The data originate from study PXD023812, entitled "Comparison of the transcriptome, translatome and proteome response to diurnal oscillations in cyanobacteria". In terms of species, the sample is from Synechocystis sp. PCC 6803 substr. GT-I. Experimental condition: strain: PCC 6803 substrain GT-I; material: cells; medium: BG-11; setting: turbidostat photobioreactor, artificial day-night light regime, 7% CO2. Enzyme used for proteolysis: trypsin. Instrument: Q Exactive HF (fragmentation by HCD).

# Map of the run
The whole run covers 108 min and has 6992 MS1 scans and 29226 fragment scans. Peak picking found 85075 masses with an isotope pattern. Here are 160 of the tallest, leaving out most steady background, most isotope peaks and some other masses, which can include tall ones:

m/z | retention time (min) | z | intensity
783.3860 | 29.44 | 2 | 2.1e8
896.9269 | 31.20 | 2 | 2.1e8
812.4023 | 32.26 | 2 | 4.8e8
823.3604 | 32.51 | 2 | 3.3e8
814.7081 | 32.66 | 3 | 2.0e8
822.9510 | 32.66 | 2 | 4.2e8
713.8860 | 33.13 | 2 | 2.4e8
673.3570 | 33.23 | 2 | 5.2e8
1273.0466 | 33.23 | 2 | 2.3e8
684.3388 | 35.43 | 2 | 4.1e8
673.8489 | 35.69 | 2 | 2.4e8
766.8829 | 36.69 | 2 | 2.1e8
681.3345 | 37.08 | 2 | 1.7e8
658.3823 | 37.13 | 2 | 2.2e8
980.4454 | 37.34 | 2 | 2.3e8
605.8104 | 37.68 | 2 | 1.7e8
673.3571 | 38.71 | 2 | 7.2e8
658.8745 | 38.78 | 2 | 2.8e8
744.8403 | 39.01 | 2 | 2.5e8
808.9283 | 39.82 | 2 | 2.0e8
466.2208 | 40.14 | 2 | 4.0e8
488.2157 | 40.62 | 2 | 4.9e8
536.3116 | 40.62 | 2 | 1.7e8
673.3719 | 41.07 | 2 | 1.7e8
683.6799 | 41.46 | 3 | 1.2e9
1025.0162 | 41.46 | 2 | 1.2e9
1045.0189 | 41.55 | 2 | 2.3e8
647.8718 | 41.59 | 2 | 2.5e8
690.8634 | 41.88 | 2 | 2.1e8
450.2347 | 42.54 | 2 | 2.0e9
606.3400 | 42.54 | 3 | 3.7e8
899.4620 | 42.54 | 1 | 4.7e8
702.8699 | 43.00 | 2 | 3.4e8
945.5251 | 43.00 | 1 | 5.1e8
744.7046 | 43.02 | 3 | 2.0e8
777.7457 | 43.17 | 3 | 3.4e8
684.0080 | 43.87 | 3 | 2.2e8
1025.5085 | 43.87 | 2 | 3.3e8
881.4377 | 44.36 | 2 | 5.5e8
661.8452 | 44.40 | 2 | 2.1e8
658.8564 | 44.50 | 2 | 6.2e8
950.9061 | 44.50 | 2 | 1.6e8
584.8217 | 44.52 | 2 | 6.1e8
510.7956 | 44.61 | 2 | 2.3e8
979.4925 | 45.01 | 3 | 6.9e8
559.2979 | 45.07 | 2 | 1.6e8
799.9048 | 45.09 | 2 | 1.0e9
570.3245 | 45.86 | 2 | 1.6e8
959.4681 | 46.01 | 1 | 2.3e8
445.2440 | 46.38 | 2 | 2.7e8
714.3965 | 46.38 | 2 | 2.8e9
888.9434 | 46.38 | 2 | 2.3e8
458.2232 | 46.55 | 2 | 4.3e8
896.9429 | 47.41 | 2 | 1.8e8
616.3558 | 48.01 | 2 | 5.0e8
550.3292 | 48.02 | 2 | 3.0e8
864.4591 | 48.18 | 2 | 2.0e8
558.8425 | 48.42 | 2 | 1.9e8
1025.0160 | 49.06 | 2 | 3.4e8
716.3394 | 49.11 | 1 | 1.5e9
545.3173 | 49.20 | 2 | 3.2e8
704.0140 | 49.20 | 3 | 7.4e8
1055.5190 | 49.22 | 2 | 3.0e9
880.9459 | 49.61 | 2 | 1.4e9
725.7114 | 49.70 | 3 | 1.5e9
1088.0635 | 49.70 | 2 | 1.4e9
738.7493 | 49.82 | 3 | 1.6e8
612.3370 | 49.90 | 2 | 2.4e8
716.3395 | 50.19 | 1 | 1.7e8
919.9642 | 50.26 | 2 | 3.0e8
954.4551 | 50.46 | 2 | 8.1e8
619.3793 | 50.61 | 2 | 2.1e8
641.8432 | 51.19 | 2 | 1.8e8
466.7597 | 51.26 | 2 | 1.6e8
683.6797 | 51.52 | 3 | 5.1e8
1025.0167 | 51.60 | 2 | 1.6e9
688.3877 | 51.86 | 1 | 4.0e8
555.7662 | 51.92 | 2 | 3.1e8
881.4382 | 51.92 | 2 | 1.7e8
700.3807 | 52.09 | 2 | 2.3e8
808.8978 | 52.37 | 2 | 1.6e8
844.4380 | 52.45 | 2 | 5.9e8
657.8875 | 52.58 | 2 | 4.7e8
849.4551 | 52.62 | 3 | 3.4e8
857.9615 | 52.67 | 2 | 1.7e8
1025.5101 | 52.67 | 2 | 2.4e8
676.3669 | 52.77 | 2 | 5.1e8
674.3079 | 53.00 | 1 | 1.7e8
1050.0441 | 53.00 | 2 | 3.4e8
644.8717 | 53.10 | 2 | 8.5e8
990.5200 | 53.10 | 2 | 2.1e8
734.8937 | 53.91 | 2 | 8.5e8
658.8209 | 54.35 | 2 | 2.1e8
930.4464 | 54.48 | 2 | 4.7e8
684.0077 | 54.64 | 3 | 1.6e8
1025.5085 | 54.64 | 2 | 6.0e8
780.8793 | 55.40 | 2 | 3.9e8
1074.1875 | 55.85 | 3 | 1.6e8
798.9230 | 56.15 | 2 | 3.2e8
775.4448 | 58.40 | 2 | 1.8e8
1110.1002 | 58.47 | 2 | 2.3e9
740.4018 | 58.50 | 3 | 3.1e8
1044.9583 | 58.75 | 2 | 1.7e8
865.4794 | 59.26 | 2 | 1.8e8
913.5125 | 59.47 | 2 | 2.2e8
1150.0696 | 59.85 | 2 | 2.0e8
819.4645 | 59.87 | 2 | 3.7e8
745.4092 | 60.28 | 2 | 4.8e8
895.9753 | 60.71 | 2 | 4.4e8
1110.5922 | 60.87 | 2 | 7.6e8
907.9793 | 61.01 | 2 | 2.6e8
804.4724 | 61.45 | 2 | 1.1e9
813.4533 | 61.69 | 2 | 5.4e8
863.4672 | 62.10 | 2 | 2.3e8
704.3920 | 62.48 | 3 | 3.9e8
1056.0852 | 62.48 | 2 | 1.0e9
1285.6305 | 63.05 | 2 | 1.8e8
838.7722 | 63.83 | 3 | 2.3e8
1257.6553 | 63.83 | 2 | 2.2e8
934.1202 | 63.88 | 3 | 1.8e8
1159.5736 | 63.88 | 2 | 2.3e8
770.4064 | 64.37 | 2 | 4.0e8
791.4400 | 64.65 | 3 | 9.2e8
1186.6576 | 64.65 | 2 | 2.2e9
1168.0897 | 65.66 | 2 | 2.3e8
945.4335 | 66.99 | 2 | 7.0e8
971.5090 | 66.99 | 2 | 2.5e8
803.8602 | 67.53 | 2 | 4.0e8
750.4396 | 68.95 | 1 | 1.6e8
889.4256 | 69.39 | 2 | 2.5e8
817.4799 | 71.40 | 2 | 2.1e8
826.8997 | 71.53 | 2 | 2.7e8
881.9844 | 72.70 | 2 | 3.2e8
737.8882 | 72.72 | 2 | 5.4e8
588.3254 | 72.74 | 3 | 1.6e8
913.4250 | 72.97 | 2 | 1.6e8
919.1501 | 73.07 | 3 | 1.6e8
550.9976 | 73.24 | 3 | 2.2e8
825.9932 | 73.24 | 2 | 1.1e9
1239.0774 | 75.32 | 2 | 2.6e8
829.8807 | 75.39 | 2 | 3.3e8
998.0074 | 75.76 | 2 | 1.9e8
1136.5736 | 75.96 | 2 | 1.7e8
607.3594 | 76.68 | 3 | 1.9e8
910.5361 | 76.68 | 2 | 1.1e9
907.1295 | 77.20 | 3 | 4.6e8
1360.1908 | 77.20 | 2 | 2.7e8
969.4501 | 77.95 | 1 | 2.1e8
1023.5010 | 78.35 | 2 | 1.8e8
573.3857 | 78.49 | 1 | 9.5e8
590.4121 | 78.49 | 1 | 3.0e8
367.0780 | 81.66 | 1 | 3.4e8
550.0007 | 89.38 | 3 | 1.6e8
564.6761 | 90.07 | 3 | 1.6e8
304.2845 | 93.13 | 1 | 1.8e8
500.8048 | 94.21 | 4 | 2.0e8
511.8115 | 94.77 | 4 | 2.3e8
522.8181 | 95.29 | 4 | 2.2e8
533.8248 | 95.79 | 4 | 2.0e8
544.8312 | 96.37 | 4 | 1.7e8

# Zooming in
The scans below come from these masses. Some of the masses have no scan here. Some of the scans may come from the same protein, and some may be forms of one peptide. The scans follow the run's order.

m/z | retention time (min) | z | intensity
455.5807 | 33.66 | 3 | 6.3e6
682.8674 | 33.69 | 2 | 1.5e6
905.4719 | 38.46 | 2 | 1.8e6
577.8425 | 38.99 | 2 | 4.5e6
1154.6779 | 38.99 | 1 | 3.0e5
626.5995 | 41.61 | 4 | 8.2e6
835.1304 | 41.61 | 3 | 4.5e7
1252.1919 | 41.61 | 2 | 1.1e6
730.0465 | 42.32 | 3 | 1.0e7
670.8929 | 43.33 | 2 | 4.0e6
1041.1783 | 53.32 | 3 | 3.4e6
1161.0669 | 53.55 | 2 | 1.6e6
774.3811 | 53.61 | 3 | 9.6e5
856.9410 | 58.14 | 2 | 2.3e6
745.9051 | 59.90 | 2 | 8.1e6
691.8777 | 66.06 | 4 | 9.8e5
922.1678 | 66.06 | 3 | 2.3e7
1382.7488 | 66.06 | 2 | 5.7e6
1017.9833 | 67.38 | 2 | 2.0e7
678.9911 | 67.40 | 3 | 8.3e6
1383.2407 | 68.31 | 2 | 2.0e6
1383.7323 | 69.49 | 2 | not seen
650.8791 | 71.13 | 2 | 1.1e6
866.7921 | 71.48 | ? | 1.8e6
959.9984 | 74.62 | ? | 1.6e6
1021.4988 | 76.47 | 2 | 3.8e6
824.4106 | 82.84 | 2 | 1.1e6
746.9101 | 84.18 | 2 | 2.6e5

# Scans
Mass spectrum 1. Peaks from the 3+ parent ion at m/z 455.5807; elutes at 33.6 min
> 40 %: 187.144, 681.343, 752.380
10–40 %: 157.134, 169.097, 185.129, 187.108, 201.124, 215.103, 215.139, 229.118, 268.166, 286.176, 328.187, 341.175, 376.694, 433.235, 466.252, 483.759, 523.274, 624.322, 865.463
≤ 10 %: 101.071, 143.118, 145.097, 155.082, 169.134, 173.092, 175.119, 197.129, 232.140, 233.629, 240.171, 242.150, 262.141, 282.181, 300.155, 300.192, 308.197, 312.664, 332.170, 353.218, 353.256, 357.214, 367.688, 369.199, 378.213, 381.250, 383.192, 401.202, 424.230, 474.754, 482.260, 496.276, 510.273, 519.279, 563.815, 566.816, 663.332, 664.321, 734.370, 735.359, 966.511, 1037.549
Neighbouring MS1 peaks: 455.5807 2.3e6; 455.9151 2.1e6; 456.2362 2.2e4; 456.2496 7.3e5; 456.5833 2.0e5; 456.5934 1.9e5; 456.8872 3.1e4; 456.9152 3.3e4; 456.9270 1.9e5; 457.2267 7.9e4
Plausible peptides:
  VDLATIAGTGPHGR [0.99]
Protein: Dihydrolipoamide acetyltransferase component of pyruvate dehydrogenase complex (odhB, P74510)
Labelled peaks: y1+ 175.119 | y2+ 232.140 | y3+ 369.199 | y4+ 466.252 | y4++ 233.629 | y5+ 523.274 | y5++ 262.141 | y6+ 624.322 | y6++ 312.664 | y7+ 681.343 | y7++ 341.175 | y8+ 752.380 | y8++ 376.694 | y9+ 865.463 | y9++ 433.235 | y10+ 966.511 | y10++ 483.759 | y11+ 1037.549 | y11++ 519.279 | b2+ 215.103 | b3+ 328.187 | y7-H2O+ 663.332 | y7-NH3+ 664.321 | y7-H2O++ 332.170 | y8-H2O+ 734.370 | y8-NH3+ 735.359 | y8-H2O++ 367.688 | y9-H2O++ 424.230 | y10-H2O++ 474.754 | y11-H2O++ 510.273 | y12-H2O++ 566.816 | b5-H2O+ 482.260 | a2+ 187.108 | a3+ 300.192 | internal-AT-CO 145.097 | internal-GP 155.082 | internal-LA-CO 157.134 | internal-AT 173.092 | internal-LA 185.129 | internal-TI-CO 187.144 | internal-TI-H2O 197.129 | internal-DL-CO 201.124 | internal-TI 215.139 | internal-DL 229.118 | internal-IAG 242.150 | internal-LAT-H2O 268.166 | internal-LAT 286.176 | internal-DLA 300.155 | internal-ATIA 357.214 | internal-DLAT 401.202

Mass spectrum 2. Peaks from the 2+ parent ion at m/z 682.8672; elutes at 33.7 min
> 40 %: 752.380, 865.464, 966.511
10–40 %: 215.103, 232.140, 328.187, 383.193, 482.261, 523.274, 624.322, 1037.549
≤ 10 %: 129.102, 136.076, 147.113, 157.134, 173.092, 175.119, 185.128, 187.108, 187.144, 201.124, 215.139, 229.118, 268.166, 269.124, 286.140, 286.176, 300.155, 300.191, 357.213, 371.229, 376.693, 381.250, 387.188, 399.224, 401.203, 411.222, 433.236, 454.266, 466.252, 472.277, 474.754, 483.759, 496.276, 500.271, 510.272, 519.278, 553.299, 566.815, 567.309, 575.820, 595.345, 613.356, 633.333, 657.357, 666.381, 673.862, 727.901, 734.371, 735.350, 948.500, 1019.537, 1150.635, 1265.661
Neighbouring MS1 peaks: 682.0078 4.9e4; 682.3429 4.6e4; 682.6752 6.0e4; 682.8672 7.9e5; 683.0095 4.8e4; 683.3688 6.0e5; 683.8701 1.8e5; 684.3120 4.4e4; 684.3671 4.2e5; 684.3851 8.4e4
Same neutral mass as scan 1, in a different charge state and at about the same time. The peaks in common include scan 1's y8+, y8++, y9+, y9++, y10+, y10++, y11+ and y11++.
Plausible peptides:
  VDLATIAGTGPHGR [0.99]
Protein: Dihydrolipoamide acetyltransferase component of pyruvate dehydrogenase complex (odhB, P74510)
Labelled peaks: y1+ 175.119 | y2+ 232.140 | y4+ 466.252 | y5+ 523.274 | y6+ 624.322 | y8+ 752.380 | y8++ 376.693 | y9+ 865.464 | y9++ 433.236 | y10+ 966.511 | y10++ 483.759 | y11+ 1037.549 | y11++ 519.278 | y12+ 1150.635 | y12++ 575.820 | y13+ 1265.661 | y13++ 633.333 | b2+ 215.103 | b3+ 328.187 | b4+ 399.224 | b5+ 500.271 | b6+ 613.356 | y8-H2O+ 734.371 | y8-NH3+ 735.350 | y10-H2O+ 948.500 | y10-H2O++ 474.754 | y11-H2O+ 1019.537 | y11-H2O++ 510.272 | y12-H2O++ 566.815 | b5-H2O+ 482.261 | b6-H2O+ 595.345 | b7-H2O+ 666.381 | a2+ 187.108 | a3+ 300.191 | a4+ 371.229 | a5+ 472.277 | prec-H2O++ 673.862 | internal-LA-CO 157.134 | internal-AT 173.092 | internal-LA 185.128 | internal-TI-CO 187.144 | internal-DL-CO 201.124 | internal-TI 215.139 | internal-DL 229.118 | internal-LAT-H2O 268.166 | internal-LAT 286.176 | internal-DLA 300.155 | internal-ATIA 357.213 | internal-DLAT 401.203

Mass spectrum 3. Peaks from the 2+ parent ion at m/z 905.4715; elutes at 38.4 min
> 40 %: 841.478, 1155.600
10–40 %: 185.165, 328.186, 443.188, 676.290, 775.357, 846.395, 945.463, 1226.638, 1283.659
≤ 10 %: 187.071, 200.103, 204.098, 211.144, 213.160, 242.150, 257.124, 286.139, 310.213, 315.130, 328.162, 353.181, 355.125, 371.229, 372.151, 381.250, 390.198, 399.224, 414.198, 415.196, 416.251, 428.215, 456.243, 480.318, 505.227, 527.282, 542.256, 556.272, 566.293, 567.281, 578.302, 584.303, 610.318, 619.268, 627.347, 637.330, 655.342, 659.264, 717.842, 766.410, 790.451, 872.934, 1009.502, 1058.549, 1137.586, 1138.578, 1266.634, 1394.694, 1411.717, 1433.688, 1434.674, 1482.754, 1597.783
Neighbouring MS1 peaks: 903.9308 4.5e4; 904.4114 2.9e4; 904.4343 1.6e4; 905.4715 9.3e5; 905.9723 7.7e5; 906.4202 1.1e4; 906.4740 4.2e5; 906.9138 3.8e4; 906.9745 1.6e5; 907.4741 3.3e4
Plausible peptides:
  IVDAQGAPLVAVGNDNEK [0.99]
Protein: Slr0924 protein (slr0924, Q55386)
Labelled peaks: y3+ 390.198 | y4+ 505.227 | y5+ 619.268 | y6+ 676.290 | y7+ 775.357 | y8+ 846.395 | y9+ 945.463 | y10+ 1058.549 | y11+ 1155.600 | y11++ 578.302 | y12+ 1226.638 | y13+ 1283.659 | y14+ 1411.717 | y15+ 1482.754 | y16+ 1597.783 | b2+ 213.160 | b3+ 328.186 | b4+ 399.224 | b5+ 527.282 | b6+ 584.303 | b7+ 655.342 | y6-NH3+ 659.264 | y11-H2O+ 1137.586 | y11-NH3+ 1138.578 | y13-NH3+ 1266.634 | y14-NH3+ 1394.694 | b6-H2O+ 566.293 | b6-NH3+ 567.281 | b7-H2O+ 637.330 | a2+ 185.165 | a4+ 371.229 | a7+ 627.347 | internal-DA 187.071 | internal-AQ 200.103 | internal-PL 211.144 | internal-AQG 257.124 | internal-VDA 286.139 | internal-PLV 310.213 | internal-DAQ 315.130 | internal-AQGA 328.162 | internal-DAQG 372.151 | internal-APLV 381.250 | internal-VDAQ 414.198 | internal-PLVAV 480.318

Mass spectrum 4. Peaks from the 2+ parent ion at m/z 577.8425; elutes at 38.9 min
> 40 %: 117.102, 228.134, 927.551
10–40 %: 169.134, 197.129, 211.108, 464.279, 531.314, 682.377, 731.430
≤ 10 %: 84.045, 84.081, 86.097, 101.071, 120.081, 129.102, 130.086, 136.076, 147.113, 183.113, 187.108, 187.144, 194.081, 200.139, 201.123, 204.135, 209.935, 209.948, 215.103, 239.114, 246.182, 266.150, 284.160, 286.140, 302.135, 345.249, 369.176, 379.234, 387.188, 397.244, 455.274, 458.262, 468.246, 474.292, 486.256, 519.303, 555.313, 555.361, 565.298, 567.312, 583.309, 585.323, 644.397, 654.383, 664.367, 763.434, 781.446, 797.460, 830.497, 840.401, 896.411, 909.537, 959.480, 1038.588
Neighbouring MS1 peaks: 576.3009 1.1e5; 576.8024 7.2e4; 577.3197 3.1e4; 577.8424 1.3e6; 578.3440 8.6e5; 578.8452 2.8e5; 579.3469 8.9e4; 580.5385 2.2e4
Plausible peptides:
  VQPVSLGEVVK [0.99]
Protein: Slr0924 protein (slr0924, Q55386)
Labelled peaks: y1+ 147.113 | y2+ 246.182 | y3+ 345.249 | y4+ 474.292 | y5+ 531.314 | y6+ 644.397 | y7+ 731.430 | y8+ 830.497 | y9+ 927.551 | y9++ 464.279 | b2+ 228.134 | y1-H2O+ 129.102 | y1-NH3+ 130.086 | y9-H2O+ 909.537 | y9-H2O++ 455.274 | y10-NH3+ 1038.588 | y10-H2O++ 519.303 | b2-NH3+ 211.108 | b7-NH3+ 664.367 | a2+ 200.139 | internal-PV-CO 169.134 | internal-SL-H2O 183.113 | internal-VS 187.108 | internal-PV 197.129 | internal-SL 201.123 | internal-PVS-H2O 266.150 | internal-PVS 284.160 | internal-GEV 286.140 | internal-SLGE 387.188 | internal-PVSL 397.244 | internal-PVSLGE 583.309 | imm. E-H2O 84.045 | imm. K-NH3 84.081 | imm. L/I 86.097 | imm. Q 101.071

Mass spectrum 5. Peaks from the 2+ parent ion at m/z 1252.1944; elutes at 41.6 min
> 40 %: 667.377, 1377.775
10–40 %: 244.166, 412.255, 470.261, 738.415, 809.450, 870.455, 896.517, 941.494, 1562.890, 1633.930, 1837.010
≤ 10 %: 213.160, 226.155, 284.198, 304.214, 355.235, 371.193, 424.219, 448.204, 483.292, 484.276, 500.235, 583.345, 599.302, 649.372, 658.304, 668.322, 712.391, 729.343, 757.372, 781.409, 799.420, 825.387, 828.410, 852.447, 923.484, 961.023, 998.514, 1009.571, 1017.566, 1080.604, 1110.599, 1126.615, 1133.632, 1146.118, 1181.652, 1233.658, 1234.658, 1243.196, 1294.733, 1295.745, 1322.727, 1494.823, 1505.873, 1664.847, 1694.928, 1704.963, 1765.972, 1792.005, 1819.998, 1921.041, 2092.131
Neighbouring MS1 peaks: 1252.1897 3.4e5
Plausible peptides:
  IVAADIESAAGKPVTASIAAPSAPAPK [0.99]
Protein: Dihydrolipoamide acetyltransferase component of pyruvate dehydrogenase complex (odhB, P74510)
Labelled peaks: y2+ 244.166 | y4+ 412.255 | y5+ 483.292 | y7+ 667.377 | y8+ 738.415 | y9+ 809.450 | y11+ 1009.571 | y12+ 1080.604 | y13+ 1181.652 | y15+ 1377.775 | y16+ 1505.873 | y17+ 1562.890 | y18+ 1633.930 | y19+ 1704.963 | y20+ 1792.005 | y21+ 1921.041 | y21++ 961.023 | y22++ 1017.566 | y24++ 1110.599 | y25++ 1146.118 | b2+ 213.160 | b3+ 284.198 | b4+ 355.235 | b5+ 470.261 | b6+ 583.345 | b7+ 712.391 | b8+ 799.420 | b9+ 870.455 | b10+ 941.494 | b11+ 998.514 | b12+ 1126.615 | b14+ 1322.727 | b16+ 1494.823 | b18+ 1694.928 | b19+ 1765.972 | b20+ 1837.010 | b23+ 2092.131 | y2-H2O+ 226.155 | y7-H2O+ 649.372 | b8-H2O+ 781.409 | b9-H2O+ 852.447 | b10-H2O+ 923.484 | a14+ 1294.733 | prec-H2O++ 1243.196 | internal-AADI 371.193 | internal-PSAPA 424.219 | a14+ isotope 1295.745

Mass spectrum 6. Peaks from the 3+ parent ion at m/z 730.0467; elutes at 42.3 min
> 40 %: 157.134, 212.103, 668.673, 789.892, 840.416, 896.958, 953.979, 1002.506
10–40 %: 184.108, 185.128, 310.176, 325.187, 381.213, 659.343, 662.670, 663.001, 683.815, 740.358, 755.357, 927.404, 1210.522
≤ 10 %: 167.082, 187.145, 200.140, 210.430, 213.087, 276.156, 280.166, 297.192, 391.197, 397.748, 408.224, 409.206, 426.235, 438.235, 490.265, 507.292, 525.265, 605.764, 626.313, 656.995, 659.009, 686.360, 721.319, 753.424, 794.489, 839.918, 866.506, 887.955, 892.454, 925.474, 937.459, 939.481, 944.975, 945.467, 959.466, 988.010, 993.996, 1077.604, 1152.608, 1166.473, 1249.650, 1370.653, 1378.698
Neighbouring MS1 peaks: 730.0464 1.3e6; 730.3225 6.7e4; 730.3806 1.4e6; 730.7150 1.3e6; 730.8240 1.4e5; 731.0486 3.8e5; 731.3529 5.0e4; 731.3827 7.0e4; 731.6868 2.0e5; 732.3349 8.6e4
Plausible peptides: no peptide assigned

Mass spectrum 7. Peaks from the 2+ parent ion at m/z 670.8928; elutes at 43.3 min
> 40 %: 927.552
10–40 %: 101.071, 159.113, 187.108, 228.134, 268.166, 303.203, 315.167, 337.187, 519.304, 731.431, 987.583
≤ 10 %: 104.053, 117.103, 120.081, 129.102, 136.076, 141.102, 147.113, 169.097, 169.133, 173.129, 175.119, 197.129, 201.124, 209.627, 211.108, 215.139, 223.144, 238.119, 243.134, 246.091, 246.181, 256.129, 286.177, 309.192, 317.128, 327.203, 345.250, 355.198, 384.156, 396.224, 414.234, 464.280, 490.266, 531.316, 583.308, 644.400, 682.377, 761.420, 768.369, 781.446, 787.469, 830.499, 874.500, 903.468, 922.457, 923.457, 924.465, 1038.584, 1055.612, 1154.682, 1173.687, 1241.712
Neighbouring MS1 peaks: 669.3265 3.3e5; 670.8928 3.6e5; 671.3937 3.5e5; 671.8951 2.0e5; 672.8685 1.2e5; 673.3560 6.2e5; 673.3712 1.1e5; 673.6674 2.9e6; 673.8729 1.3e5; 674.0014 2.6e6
Compared with scan 4, the neutral mass is about 186.10 Da heavier. Shared peaks include that scan's y2+, y3+, y5+, y6+, y7+, y8+, y9+ and y9++. Moved by the same mass: scan 4's b2+ to 414.234 (b4+ here).
Plausible peptides:
  VSVQPVSLGEVVK [0.99]
Protein: Slr0924 protein (slr0924, Q55386)
Labelled peaks: y1+ 147.113 | y2+ 246.181 | y3+ 345.250 | y5+ 531.316 | y6+ 644.400 | y7+ 731.431 | y8+ 830.499 | y9+ 927.552 | y9++ 464.280 | y10+ 1055.612 | y11+ 1154.682 | y12+ 1241.712 | b2+ 187.108 | b3+ 286.177 | b4+ 414.234 | y1-H2O+ 129.102 | y10-NH3+ 1038.584 | y10-H2O++ 519.304 | b2-H2O+ 169.097 | b3-H2O+ 268.166 | b4-H2O+ 396.224 | a2+ 159.113 | internal-PV-CO 169.133 | internal-SL-CO 173.129 | internal-PV 197.129 | internal-SL 201.124 | internal-VQ 228.134 | internal-SVQ 315.167 | internal-PVSLGE 583.308 | imm. Q 101.071

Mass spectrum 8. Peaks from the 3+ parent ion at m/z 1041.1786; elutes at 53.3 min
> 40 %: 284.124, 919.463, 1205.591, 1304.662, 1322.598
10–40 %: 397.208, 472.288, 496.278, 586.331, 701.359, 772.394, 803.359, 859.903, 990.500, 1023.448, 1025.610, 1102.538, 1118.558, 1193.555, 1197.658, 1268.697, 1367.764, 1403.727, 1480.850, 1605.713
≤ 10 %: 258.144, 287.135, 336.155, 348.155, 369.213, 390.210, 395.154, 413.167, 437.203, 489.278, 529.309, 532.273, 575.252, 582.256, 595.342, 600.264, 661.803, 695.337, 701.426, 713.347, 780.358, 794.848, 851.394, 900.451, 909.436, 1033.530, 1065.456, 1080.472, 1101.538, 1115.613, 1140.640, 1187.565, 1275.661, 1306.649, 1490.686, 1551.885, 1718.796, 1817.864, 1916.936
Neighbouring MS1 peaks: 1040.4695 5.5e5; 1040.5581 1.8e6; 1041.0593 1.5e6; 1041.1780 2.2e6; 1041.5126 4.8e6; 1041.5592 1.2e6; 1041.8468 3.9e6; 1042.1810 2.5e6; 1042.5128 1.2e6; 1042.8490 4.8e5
Plausible peptides:
  SAVANAEHNEGLEPADLVVSQAFADGGPSLR [0.99]
Protein: Large ribosomal subunit protein uL22 (rplV, P73315)
Labelled peaks: y4+ 472.288 | y5+ 529.309 | y6+ 586.331 | y7+ 701.359 | y8+ 772.394 | y9+ 919.463 | y10+ 990.500 | y11+ 1118.558 | y12+ 1205.591 | y13+ 1304.662 | y14+ 1403.727 | b3+ 258.144 | b8+ 780.358 | b10+ 1023.448 | b11+ 1080.472 | b12+ 1193.555 | b13+ 1322.598 | b13++ 661.803 | b15+ 1490.686 | b16+ 1605.713 | b16++ 803.359 | b17+ 1718.796 | b17++ 859.903 | b18+ 1817.864 | b18++ 909.436 | b19+ 1916.936 | y11-NH3+ 1101.538 | b16-NH3++ 794.848 | b17-NH3++ 851.394 | internal-PAD 284.124 | internal-SQA 287.135 | internal-GLEP 397.208 | internal-EPAD 413.167 | internal-PADLV 496.278 | internal-PADLVV 595.342

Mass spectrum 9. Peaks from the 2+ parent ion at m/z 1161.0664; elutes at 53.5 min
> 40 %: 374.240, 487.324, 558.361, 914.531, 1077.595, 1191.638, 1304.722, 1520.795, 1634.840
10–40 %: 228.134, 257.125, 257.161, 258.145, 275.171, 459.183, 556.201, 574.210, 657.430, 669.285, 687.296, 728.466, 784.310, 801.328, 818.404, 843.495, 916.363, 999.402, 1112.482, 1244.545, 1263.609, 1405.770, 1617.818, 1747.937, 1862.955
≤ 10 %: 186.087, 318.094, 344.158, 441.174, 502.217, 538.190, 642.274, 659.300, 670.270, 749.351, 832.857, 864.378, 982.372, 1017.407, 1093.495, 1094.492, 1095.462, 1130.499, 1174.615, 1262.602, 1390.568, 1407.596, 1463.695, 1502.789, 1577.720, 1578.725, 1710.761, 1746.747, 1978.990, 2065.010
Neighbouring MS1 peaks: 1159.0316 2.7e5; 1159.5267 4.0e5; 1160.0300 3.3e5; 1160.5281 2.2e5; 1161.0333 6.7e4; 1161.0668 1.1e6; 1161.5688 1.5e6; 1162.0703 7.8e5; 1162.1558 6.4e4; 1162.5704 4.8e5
Plausible peptides:
  AGQSDDLNDTLNYADAVAIVQK [0.99]
Protein: Probable dihydroneopterin aldolase (folB, P74342)
Labelled peaks: y2+ 275.171 | y3+ 374.240 | y4+ 487.324 | y5+ 558.361 | y6+ 657.430 | y7+ 728.466 | y8+ 843.495 | y9+ 914.531 | y10+ 1077.595 | y11+ 1191.638 | y12+ 1304.722 | y13+ 1405.770 | y14+ 1520.795 | y15+ 1634.840 | y16+ 1747.937 | y17+ 1862.955 | y19+ 2065.010 | b3+ 257.125 | b4+ 344.158 | b5+ 459.183 | b6+ 574.210 | b7+ 687.296 | b9+ 916.363 | b10+ 1017.407 | b11+ 1130.499 | b12+ 1244.545 | b13+ 1407.596 | y2-H2O+ 257.161 | y2-NH3+ 258.145 | y11-NH3+ 1174.615 | y14-H2O+ 1502.789 | y15-NH3+ 1617.818 | b5-H2O+ 441.174 | b6-H2O+ 556.201 | b7-H2O+ 669.285 | b7-NH3+ 670.270 | b8-NH3+ 784.310 | b10-H2O+ 999.402 | b11-H2O+ 1112.482 | b13-NH3+ 1390.568 | b17-NH3+ 1746.747 | a7+ 659.300 | internal-GQ 186.087 | internal-LN 228.134 | internal-SDD 318.094

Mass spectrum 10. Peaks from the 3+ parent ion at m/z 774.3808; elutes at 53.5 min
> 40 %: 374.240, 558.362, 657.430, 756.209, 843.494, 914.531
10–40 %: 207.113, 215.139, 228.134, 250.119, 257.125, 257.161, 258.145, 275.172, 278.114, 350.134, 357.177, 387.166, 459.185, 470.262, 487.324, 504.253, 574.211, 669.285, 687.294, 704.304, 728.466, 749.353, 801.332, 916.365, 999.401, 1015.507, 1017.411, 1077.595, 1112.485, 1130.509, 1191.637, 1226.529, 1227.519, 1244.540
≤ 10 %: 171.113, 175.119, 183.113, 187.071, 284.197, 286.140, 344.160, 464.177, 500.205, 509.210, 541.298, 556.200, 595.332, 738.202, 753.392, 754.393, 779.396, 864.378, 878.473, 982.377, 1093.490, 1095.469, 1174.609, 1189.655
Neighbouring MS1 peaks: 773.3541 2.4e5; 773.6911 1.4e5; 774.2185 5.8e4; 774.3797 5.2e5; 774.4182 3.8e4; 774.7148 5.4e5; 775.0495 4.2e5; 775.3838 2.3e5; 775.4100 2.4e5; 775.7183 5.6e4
The same neutral mass as scan 9, at another charge and at about the same time. The peaks in common include that scan's y4+, y5+, y6+, y7+, y8+, y9+, y10+ and y11+.
Plausible peptides:
  AGQSDDLNDTLNYADAVAIVQK [0.99]
Protein: Probable dihydroneopterin aldolase (folB, P74342)
Labelled peaks: y2+ 275.172 | y3+ 374.240 | y4+ 487.324 | y5+ 558.362 | y6+ 657.430 | y7+ 728.466 | y8+ 843.494 | y9+ 914.531 | y10+ 1077.595 | y11+ 1191.637 | b3+ 257.125 | b4+ 344.160 | b5+ 459.185 | b6+ 574.211 | b7+ 687.294 | b8+ 801.332 | b9+ 916.365 | b10+ 1017.411 | b12+ 1244.540 | y2-H2O+ 257.161 | y2-NH3+ 258.145 | y11-NH3+ 1174.609 | b6-H2O+ 556.200 | b7-H2O+ 669.285 | b10-H2O+ 999.401 | b11-H2O+ 1112.485 | b12-H2O+ 1226.529 | b12-NH3+ 1227.519 | internal-AV 171.113 | internal-AD 187.071 | internal-TL 215.139 | internal-LN 228.134 | internal-NY-CO 250.119 | internal-NY 278.114 | internal-VAI 284.197 | internal-DAV 286.140 | internal-YAD 350.134 | internal-ADAV 357.177 | internal-NYAD 464.177

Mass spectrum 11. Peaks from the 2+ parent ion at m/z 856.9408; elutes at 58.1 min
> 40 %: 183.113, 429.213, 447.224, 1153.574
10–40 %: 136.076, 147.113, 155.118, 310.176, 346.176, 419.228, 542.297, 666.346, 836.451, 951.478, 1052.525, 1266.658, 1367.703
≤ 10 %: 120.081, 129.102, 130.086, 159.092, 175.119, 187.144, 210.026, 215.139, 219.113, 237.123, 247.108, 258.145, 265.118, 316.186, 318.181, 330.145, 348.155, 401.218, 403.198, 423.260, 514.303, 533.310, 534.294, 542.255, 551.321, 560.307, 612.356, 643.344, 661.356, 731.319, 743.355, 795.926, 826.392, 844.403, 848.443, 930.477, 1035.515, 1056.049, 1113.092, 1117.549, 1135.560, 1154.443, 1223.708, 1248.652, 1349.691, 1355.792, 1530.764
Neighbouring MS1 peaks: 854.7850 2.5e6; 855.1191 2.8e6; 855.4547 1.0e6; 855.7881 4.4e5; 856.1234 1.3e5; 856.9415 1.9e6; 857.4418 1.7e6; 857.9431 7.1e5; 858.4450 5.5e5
Plausible peptides:
  [+26.0157]-VGYTITTDGLDQLYK [0.90]
Protein: Dihydrolipoamide acetyltransferase component of pyruvate dehydrogenase complex (odhB, P74510)
Labelled peaks: y1+ 147.113 | y2+ 310.176 | y3+ 423.260 | y4+ 551.321 | y5+ 666.346 | y7+ 836.451 | y8+ 951.478 | y9+ 1052.525 | y10+ 1153.574 | y11+ 1266.658 | y12+ 1367.703 | y13+ 1530.764 | b2+ 183.113 | b3+ 346.176 | b4+ 447.224 | b5+ 560.307 | b6+ 661.356 | y1-H2O+ 129.102 | y1-NH3+ 130.086 | y4-H2O+ 533.310 | y4-NH3+ 534.294 | y10-H2O+ 1135.560 | y11-H2O+ 1248.652 | y12-H2O+ 1349.691 | b4-H2O+ 429.213 | b5-H2O+ 542.297 | b6-H2O+ 643.344 | a2+ 155.118 | a3+ 318.181 | a4+ 419.228 | internal-TI-CO 187.144 | internal-TI 215.139 | internal-YT-CO 237.123 | internal-YT-H2O 247.108 | internal-YT 265.118 | internal-TIT 316.186 | imm. Y 136.076

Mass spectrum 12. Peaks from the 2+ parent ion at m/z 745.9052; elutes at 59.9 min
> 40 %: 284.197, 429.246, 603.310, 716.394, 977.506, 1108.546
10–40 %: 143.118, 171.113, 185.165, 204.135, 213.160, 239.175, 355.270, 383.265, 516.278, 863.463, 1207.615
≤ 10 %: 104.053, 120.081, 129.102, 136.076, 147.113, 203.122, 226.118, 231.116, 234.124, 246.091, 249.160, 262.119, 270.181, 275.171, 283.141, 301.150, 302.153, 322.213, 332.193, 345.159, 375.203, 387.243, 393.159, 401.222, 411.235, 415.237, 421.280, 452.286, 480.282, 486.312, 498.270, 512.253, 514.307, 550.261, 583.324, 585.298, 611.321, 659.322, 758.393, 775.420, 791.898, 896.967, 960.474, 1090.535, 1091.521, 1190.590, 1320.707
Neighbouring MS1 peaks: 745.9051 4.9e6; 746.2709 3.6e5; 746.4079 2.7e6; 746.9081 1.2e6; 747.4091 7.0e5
Plausible peptides:
  GLLVMNFLSSPGAGK [0.99]
Protein: Hydrogenase maturation factor HypB (hypB, P74218)
Labelled peaks: y1+ 147.113 | y2+ 204.135 | y3+ 275.171 | y4+ 332.193 | y5+ 429.246 | y6+ 516.278 | y7+ 603.310 | y8+ 716.394 | y9+ 863.463 | y10+ 977.506 | y11+ 1108.546 | y12+ 1207.615 | y13+ 1320.707 | b2+ 171.113 | b3+ 284.197 | b4+ 383.265 | b5+ 514.307 | b7+ 775.420 | y1-H2O+ 129.102 | y6-H2O+ 498.270 | y7-H2O+ 585.298 | y10-NH3+ 960.474 | y11-H2O+ 1090.535 | y11-NH3+ 1091.521 | y12-NH3+ 1190.590 | b6-NH3+ 611.321 | b7-NH3+ 758.393 | a2+ 143.118 | a4+ 355.270 | a5+ 486.312 | internal-LV-CO 185.165 | internal-VM-CO 203.122 | internal-LV 213.160 | internal-PGA 226.118 | internal-VM 231.116 | internal-NF-CO 234.124 | internal-MN 246.091 | internal-NF 262.119 | internal-PGAG 283.141 | internal-VMN 345.159 | internal-NFL 375.203 | internal-MNF 393.159 | imm. M 104.053 | imm. F 120.081

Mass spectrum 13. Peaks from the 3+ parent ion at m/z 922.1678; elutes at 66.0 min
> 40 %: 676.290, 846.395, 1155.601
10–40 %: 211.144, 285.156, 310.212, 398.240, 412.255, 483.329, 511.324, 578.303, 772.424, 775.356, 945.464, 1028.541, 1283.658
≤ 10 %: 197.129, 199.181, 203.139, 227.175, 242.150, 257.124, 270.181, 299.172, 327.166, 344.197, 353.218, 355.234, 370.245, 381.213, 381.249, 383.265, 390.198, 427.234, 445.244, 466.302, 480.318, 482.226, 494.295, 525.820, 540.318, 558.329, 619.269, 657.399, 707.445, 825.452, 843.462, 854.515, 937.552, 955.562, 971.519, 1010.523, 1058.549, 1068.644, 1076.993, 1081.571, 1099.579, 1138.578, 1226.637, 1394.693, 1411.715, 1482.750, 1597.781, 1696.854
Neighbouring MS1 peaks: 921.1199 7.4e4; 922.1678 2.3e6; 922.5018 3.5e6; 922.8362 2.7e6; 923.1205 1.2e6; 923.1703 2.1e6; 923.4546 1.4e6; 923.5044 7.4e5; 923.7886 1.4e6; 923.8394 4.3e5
Relative to scan 3, this peptide measures about 954.55 Da heavier. The peaks in common include scan 3's y10+, y11+, y11++, y12+, y13+, y14+, y15+ and y16+.
Plausible peptides:
  ILQGVPVFTIVDAQGAPLVAVGNDNEK [0.99]
Protein: Slr0924 protein (slr0924, Q55386)
Labelled peaks: y3+ 390.198 | y5+ 619.269 | y6+ 676.290 | y7+ 775.356 | y8+ 846.395 | y9+ 945.464 | y10+ 1058.549 | y11+ 1155.601 | y11++ 578.303 | y12+ 1226.637 | y13+ 1283.658 | y14+ 1411.715 | y15+ 1482.750 | y16+ 1597.781 | y17+ 1696.854 | b2+ 227.175 | b3+ 355.234 | b4+ 412.255 | b5+ 511.324 | b7+ 707.445 | b8+ 854.515 | b9+ 955.562 | b10+ 1068.644 | y11-NH3+ 1138.578 | y14-NH3+ 1394.693 | b5-NH3+ 494.295 | b9-H2O+ 937.552 | a2+ 199.181 | a5+ 483.329 | internal-VP 197.129 | internal-PL 211.144 | internal-LQ 242.150 | internal-AQG 257.124 | internal-VAV 270.181 | internal-QGV 285.156 | internal-LQG 299.172 | internal-PLV 310.212 | internal-PVF 344.197 | internal-GVPV 353.218 | internal-APLV 381.249 | internal-LVAV 383.265 | internal-LQGV 398.240 | internal-PVFT 445.244 | internal-PLVAV 480.318 | internal-PVFTI 558.329 | internal-PVFTIV 657.399

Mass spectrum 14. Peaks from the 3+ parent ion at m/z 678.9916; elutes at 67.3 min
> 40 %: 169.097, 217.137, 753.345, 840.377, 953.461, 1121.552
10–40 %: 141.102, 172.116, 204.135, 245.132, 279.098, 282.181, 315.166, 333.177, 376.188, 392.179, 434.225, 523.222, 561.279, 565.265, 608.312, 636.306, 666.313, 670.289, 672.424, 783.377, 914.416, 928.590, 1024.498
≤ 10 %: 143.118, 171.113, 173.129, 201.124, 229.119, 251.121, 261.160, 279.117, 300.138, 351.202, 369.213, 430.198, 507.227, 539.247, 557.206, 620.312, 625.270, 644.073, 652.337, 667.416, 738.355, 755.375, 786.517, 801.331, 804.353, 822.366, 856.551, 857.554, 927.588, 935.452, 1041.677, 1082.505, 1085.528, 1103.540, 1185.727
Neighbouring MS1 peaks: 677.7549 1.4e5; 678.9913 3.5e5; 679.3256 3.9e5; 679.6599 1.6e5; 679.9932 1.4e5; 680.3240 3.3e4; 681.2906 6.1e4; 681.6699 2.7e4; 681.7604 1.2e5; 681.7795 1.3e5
Plausible peptides:
  MIYDIFMPALSSTMTEGK [0.99]
Protein: Dihydrolipoamide acetyltransferase component of pyruvate dehydrogenase complex (odhB, P74510)
Labelled peaks: y2+ 204.135 | y3+ 333.177 | y4+ 434.225 | y5+ 565.265 | y6+ 666.313 | y7+ 753.345 | y8+ 840.377 | y9+ 953.461 | y10+ 1024.498 | y11+ 1121.552 | y11++ 561.279 | b2+ 245.132 | b4+ 523.222 | b5+ 636.306 | b6+ 783.377 | b7+ 914.416 | b9+ 1082.505 | y3-H2O+ 315.166 | y8-H2O+ 822.366 | y9-H2O+ 935.452 | y11-H2O+ 1103.540 | a2+ 217.137 | a5+ 608.312 | a6+ 755.375 | internal-PA-CO 141.102 | internal-PA 169.097 | internal-LS-CO 173.129 | internal-LS 201.124 | internal-DI 229.119 | internal-FM-CO 251.121 | internal-IF 261.160 | internal-YD 279.098 | internal-FM 279.117 | internal-PAL 282.181 | internal-MPA 300.138 | internal-PALS 369.213 | internal-DIF 376.188 | internal-IYD 392.179 | internal-DIFM 507.227 | internal-YDIF 539.247

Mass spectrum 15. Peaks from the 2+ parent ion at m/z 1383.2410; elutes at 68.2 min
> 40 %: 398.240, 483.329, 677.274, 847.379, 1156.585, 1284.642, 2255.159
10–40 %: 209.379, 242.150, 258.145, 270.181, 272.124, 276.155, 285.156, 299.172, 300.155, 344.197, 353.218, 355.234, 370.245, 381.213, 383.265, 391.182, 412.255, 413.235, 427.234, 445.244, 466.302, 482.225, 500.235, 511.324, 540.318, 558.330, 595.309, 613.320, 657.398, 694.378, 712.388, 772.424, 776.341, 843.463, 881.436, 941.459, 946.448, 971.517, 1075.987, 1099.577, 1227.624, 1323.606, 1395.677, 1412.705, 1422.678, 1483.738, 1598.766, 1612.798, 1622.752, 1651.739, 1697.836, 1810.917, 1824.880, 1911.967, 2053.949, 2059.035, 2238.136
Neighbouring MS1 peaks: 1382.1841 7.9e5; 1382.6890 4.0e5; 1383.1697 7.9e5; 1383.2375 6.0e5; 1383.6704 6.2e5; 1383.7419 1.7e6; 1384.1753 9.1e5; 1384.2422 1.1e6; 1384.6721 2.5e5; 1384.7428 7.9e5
Compared with scan 13, this peptide measures about 0.99 Da heavier. Recurring here: that scan's b3+, b4+ and b5+. Moved by the same mass: scan 13's y3+ to 391.182, y6+ to 677.274, y7+ to 776.341, y8+ to 847.379, y9+ to 946.448.
Plausible peptides:
  ILQGVPVFTIVDAQGAPLVAVGNDN[+0.9840]EK [0.98]
Protein: Slr0924 protein (slr0924, Q55386)
Labelled peaks: y2+ 276.155 | y3+ 391.182 | y6+ 677.274 | y7+ 776.341 | y8+ 847.379 | y9+ 946.448 | y11+ 1156.585 | y12+ 1227.624 | y13+ 1284.642 | y14+ 1412.705 | y15+ 1483.738 | y16+ 1598.766 | y17+ 1697.836 | y18+ 1810.917 | y19+ 1911.967 | y20+ 2059.035 | y22+ 2255.159 | b3+ 355.234 | b4+ 412.255 | b5+ 511.324 | y2-H2O+ 258.145 | y14-NH3+ 1395.677 | y22-NH3+ 2238.136 | a5+ 483.329 | internal-LQ 242.150 | internal-VAV 270.181 | internal-QGV 285.156 | internal-LQG 299.172 | internal-PVF 344.197 | internal-GVPV 353.218 | internal-LVAV 383.265 | internal-LQGV 398.240 | internal-PVFT 445.244 | internal-PVFTI 558.330 | internal-PVFTIV 657.398

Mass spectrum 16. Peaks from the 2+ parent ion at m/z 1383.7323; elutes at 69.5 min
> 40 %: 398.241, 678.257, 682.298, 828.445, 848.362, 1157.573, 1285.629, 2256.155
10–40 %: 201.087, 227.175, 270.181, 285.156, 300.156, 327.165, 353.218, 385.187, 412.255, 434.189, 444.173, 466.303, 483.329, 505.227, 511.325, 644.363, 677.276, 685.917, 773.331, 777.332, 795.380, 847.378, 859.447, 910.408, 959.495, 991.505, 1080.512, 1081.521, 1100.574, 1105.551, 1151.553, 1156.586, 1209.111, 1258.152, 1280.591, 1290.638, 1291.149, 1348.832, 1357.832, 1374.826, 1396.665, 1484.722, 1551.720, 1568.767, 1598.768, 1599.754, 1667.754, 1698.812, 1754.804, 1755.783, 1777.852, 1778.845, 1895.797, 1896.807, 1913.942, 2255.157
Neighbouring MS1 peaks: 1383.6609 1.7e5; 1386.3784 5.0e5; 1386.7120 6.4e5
Relative to scan 15, this peptide measures about 0.98 Da heavier. Shared peaks include scan 15's b4+ and b5+. Shifted by that mass: that scan's y6+ to 678.257, y7+ to 777.332, y8+ to 848.362, y11+ to 1157.573, y13+ to 1285.629.
Plausible peptides:
  ILQGVPVFTIVDAQGAPLVAVGN[+0.9840]DN[+0.9840]EK [0.80]
Protein: Slr0924 protein (slr0924, Q55386), if the peptide is right
Labelled peaks: y6+ 678.257 | y7+ 777.332 | y8+ 848.362 | y11+ 1157.573 | y13+ 1285.629 | y15+ 1484.722 | y16+ 1599.754 | y17+ 1698.812 | y22+ 2256.155 | b2+ 227.175 | b4+ 412.255 | b5+ 511.325 | y14-NH3+ 1396.665 | a5+ 483.329 | internal-VAV 270.181 | internal-QGV 285.156 | internal-GVPV 353.218 | internal-LQGV 398.241

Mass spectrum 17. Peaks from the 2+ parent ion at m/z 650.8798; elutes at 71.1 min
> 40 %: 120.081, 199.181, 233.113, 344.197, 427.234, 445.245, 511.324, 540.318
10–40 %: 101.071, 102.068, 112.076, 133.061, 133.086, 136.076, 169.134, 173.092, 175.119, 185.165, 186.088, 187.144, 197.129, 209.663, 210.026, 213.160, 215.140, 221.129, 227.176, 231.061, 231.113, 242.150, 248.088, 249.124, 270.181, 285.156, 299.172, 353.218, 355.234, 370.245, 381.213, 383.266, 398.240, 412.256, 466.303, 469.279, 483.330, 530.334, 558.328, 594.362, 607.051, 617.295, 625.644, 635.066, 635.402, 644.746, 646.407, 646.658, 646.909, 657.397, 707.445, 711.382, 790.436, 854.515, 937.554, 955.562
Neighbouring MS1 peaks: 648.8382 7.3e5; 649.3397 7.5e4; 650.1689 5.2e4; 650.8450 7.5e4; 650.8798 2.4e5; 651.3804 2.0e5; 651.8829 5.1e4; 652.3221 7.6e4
Relative to scan 13, the neutral mass is about 1463.74 Da lighter. Recurring here: scan 13's b2+, b3+, b4+, b5+, b7+, b8+ and b9+. Moved by the same mass: scan 13's y17+ to 233.113 (y2+ here).
Plausible peptides:
  ILQGVPVFTIVD [0.99]
Protein: Slr0924 protein (slr0924, Q55386)
Labelled peaks: y2+ 233.113 | y7+ 790.436 | b2+ 227.176 | b3+ 355.234 | b4+ 412.256 | b5+ 511.324 | b7+ 707.445 | b8+ 854.515 | b9+ 955.562 | b9-H2O+ 937.554 | a2+ 199.181 | a5+ 483.330 | internal-QGV 285.156 | internal-LQG 299.172 | internal-PVF 344.197 | internal-GVPV 353.218 | internal-LQGV 398.240 | internal-PVFT 445.245 | internal-PVFTI 558.328 | internal-PVFTIV 657.397 | imm. Q 101.071 | imm. F 120.081

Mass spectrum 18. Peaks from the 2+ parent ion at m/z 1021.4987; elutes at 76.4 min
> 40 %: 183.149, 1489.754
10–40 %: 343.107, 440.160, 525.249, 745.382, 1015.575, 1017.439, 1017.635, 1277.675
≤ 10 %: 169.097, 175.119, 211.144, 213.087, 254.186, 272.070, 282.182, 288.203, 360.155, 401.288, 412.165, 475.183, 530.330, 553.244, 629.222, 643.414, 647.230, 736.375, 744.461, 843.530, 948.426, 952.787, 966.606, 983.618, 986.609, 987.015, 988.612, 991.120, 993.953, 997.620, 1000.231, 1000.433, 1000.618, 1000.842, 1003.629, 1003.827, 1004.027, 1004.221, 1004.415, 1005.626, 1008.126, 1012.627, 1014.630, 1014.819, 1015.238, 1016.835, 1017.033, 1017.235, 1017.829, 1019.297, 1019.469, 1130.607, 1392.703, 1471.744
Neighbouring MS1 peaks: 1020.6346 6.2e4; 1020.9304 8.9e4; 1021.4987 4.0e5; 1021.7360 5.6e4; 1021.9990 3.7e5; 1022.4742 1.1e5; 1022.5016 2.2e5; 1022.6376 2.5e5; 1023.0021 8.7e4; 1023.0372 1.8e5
Plausible peptides:
  C[+57.0215]Q[-17.0265]APIPDFDGDVTLEILR [0.75]
Protein: Probable dihydroneopterin aldolase (folB, P74342), if the peptide is right
Labelled peaks: y1+ 175.119 | y2+ 288.203 | y3+ 401.288 | y4+ 530.330 | y5+ 643.414 | y6+ 744.461 | y7+ 843.530 | y9+ 1015.575 | y10+ 1130.607 | y11+ 1277.675 | y12+ 1392.703 | y13+ 1489.754 | y13++ 745.382 | b2+ 272.070 | b3+ 343.107 | b4+ 440.160 | b5+ 553.244 | y13-H2O+ 1471.744 | y13-H2O++ 736.375 | a4+ 412.165 | a5+ 525.249 | internal-AP 169.097 | internal-PI-CO 183.149 | internal-PI 211.144 | internal-PD 213.087 | internal-API 282.182 | internal-PDF 360.155 | internal-PDFD 475.183 | internal-PDFDGD 647.230

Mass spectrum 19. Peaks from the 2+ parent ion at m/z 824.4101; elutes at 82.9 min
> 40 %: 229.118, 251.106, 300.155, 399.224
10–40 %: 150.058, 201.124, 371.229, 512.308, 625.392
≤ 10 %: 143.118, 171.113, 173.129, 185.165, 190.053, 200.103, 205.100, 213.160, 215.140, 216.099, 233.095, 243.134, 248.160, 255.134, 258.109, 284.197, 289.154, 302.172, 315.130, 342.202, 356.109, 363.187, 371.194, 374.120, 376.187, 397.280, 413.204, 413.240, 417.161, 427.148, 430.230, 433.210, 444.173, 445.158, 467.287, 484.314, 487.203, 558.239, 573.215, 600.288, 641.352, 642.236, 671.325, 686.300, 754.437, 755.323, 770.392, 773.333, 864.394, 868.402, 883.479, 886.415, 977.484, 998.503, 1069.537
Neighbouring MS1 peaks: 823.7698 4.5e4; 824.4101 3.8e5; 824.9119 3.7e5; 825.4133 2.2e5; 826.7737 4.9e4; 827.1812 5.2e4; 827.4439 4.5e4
Plausible peptides:
  DLAVIIEEN[+0.9840]AQSLTM [0.99]
Protein: Dihydrolipoamide acetyltransferase component of pyruvate dehydrogenase complex (odhB, P74510)
Labelled peaks: y1+ 150.058 | y2+ 251.106 | b2+ 229.118 | b3+ 300.155 | b4+ 399.224 | b5+ 512.308 | b6+ 625.392 | b7+ 754.437 | b8+ 883.479 | b9+ 998.503 | b10+ 1069.537 | y2-H2O+ 233.095 | y4-H2O+ 433.210 | a2+ 201.124 | a4+ 371.229 | a5+ 484.314 | internal-AV-CO 143.118 | internal-AV 171.113 | internal-VI-CO 185.165 | internal-AQ 200.103 | internal-VI 213.160 | internal-LT 215.140 | internal-QS 216.099 | internal-IE 243.134 | internal-LAV 284.197 | internal-SLT 302.172 | internal-N[+0.9840]AQ 315.130 | internal-EEN[+0.9840]-H2O 356.109 | internal-EEN[+0.9840] 374.120 | internal-LAVI 397.280 | internal-QSLT 430.230 | internal-EN[+0.9840]AQ 444.173 | internal-EEN[+0.9840]A 445.158 | internal-IEEN[+0.9840] 487.203

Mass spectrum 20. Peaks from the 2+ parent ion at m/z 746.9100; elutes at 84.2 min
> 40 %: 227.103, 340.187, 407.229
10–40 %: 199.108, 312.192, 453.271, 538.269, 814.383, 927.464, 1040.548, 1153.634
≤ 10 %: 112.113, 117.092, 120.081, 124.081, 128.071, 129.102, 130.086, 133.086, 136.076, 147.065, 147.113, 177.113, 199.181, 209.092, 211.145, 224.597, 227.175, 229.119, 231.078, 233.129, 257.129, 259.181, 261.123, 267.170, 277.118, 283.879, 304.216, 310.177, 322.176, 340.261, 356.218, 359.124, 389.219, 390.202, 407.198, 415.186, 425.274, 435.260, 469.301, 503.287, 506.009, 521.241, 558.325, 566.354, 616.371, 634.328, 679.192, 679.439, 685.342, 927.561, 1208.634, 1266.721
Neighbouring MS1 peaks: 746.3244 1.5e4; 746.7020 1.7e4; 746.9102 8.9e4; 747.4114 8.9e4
Plausible peptides:
  [+26.0157]-EALIILEFMPYK [0.90]
Protein: Large ribosomal subunit protein uL22 (rplV, P73315)
Labelled peaks: y1+ 147.113 | y2+ 310.177 | y3+ 407.229 | y4+ 538.269 | y5+ 685.342 | y6+ 814.383 | y7+ 927.464 | y8+ 1040.548 | y9+ 1153.634 | y10+ 1266.721 | b2+ 227.103 | b3+ 340.187 | b4+ 453.271 | b5+ 566.354 | b6+ 679.439 | y1-H2O+ 129.102 | y1-NH3+ 130.086 | y3-H2O+ 389.219 | y3-NH3+ 390.202 | y4-NH3+ 521.241 | b2-H2O+ 209.092 | b3-H2O+ 322.176 | b4-H2O+ 435.260 | a1+ 128.071 | a2+ 199.108 | a3+ 312.192 | a4+ 425.274 | internal-LI-CO 199.181 | internal-LI 227.175 | internal-PY-CO 233.129 | internal-PY 261.123 | internal-EF 277.118 | internal-LII 340.261 | internal-ILE 356.218 | internal-IILE 469.301 | internal-ILEF 503.287 | imm. F 120.081 | imm. Y 136.076

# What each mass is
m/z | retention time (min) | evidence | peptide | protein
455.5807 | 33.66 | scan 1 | VDLATIAGTGPHGR | odhB
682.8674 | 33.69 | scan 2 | VDLATIAGTGPHGR | odhB
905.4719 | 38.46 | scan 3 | IVDAQGAPLVAVGNDNEK | Slr0924 protein (Q55386)
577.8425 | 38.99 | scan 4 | VQPVSLGEVVK | Slr0924 protein (Q55386)
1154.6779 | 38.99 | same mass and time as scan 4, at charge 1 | VQPVSLGEVVK | Slr0924 protein (Q55386)
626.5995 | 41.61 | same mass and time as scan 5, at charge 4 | IVAADIESAAGKPVTASIAAPSAPAPK | odhB
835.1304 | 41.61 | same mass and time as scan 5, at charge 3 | IVAADIESAAGKPVTASIAAPSAPAPK | odhB
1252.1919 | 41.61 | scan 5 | IVAADIESAAGKPVTASIAAPSAPAPK | odhB
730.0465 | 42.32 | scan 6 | unknown | -
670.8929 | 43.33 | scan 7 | VSVQPVSLGEVVK | Slr0924 protein (Q55386)
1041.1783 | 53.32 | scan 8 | SAVANAEHNEGLEPADLVVSQAFADGGPSLR | rplV
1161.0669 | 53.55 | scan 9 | AGQSDDLNDTLNYADAVAIVQK | folB
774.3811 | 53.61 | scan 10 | AGQSDDLNDTLNYADAVAIVQK | folB
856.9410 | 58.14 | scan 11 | [+26.0157]-VGYTITTDGLDQLYK | odhB
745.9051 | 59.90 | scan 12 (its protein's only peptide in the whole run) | GLLVMNFLSSPGAGK | hypB (rests on one peptide)
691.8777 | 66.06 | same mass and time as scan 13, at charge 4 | ILQGVPVFTIVDAQGAPLVAVGNDNEK | Slr0924 protein (Q55386)
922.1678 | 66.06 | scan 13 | ILQGVPVFTIVDAQGAPLVAVGNDNEK | Slr0924 protein (Q55386)
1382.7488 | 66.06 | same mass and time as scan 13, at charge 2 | ILQGVPVFTIVDAQGAPLVAVGNDNEK | Slr0924 protein (Q55386)
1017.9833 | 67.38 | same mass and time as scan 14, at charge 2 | MIYDIFMPALSSTMTEGK | odhB
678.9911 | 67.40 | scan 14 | MIYDIFMPALSSTMTEGK | odhB
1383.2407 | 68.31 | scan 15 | ILQGVPVFTIVDAQGAPLVAVGNDN[+0.9840]EK | Slr0924 protein (Q55386)
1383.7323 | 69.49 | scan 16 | ILQGVPVFTIVDAQGAPLVAVGN[+0.9840]DN[+0.9840]EK (uncertain) | Slr0924 protein (Q55386), if the peptide is right
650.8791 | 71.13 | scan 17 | ILQGVPVFTIVD | Slr0924 protein (Q55386)
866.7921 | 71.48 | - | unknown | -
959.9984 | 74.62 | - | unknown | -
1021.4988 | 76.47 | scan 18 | C[+57.0215]Q[-17.0265]APIPDFDGDVTLEILR (uncertain) | folB, if the peptide is right
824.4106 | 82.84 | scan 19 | DLAVIIEEN[+0.9840]AQSLTM | odhB
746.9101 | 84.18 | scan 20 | [+26.0157]-EALIILEFMPYK | rplV

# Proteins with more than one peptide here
- Scans 1, 2, 5, 11, 14 and 19: 5 peptides of Dihydrolipoamide acetyltransferase component of pyruvate dehydrogenase complex (odhB, P74510). These scans cover residues 1-18, 153-193, 238-252 and 419-433 of its 433 residues.
- Scans 3, 4, 7, 13, 15 and 17: 5 peptides of Slr0924 protein (slr0924, Q55386). These scans cover residues 84-110 and 139-151 of its 286 residues. Scan 16 may belong here too.
- Scans 8 and 20: 2 peptides of Large ribosomal subunit protein uL22 (rplV, P73315). These scans cover residues 38-49 and 60-90 of its 121 residues.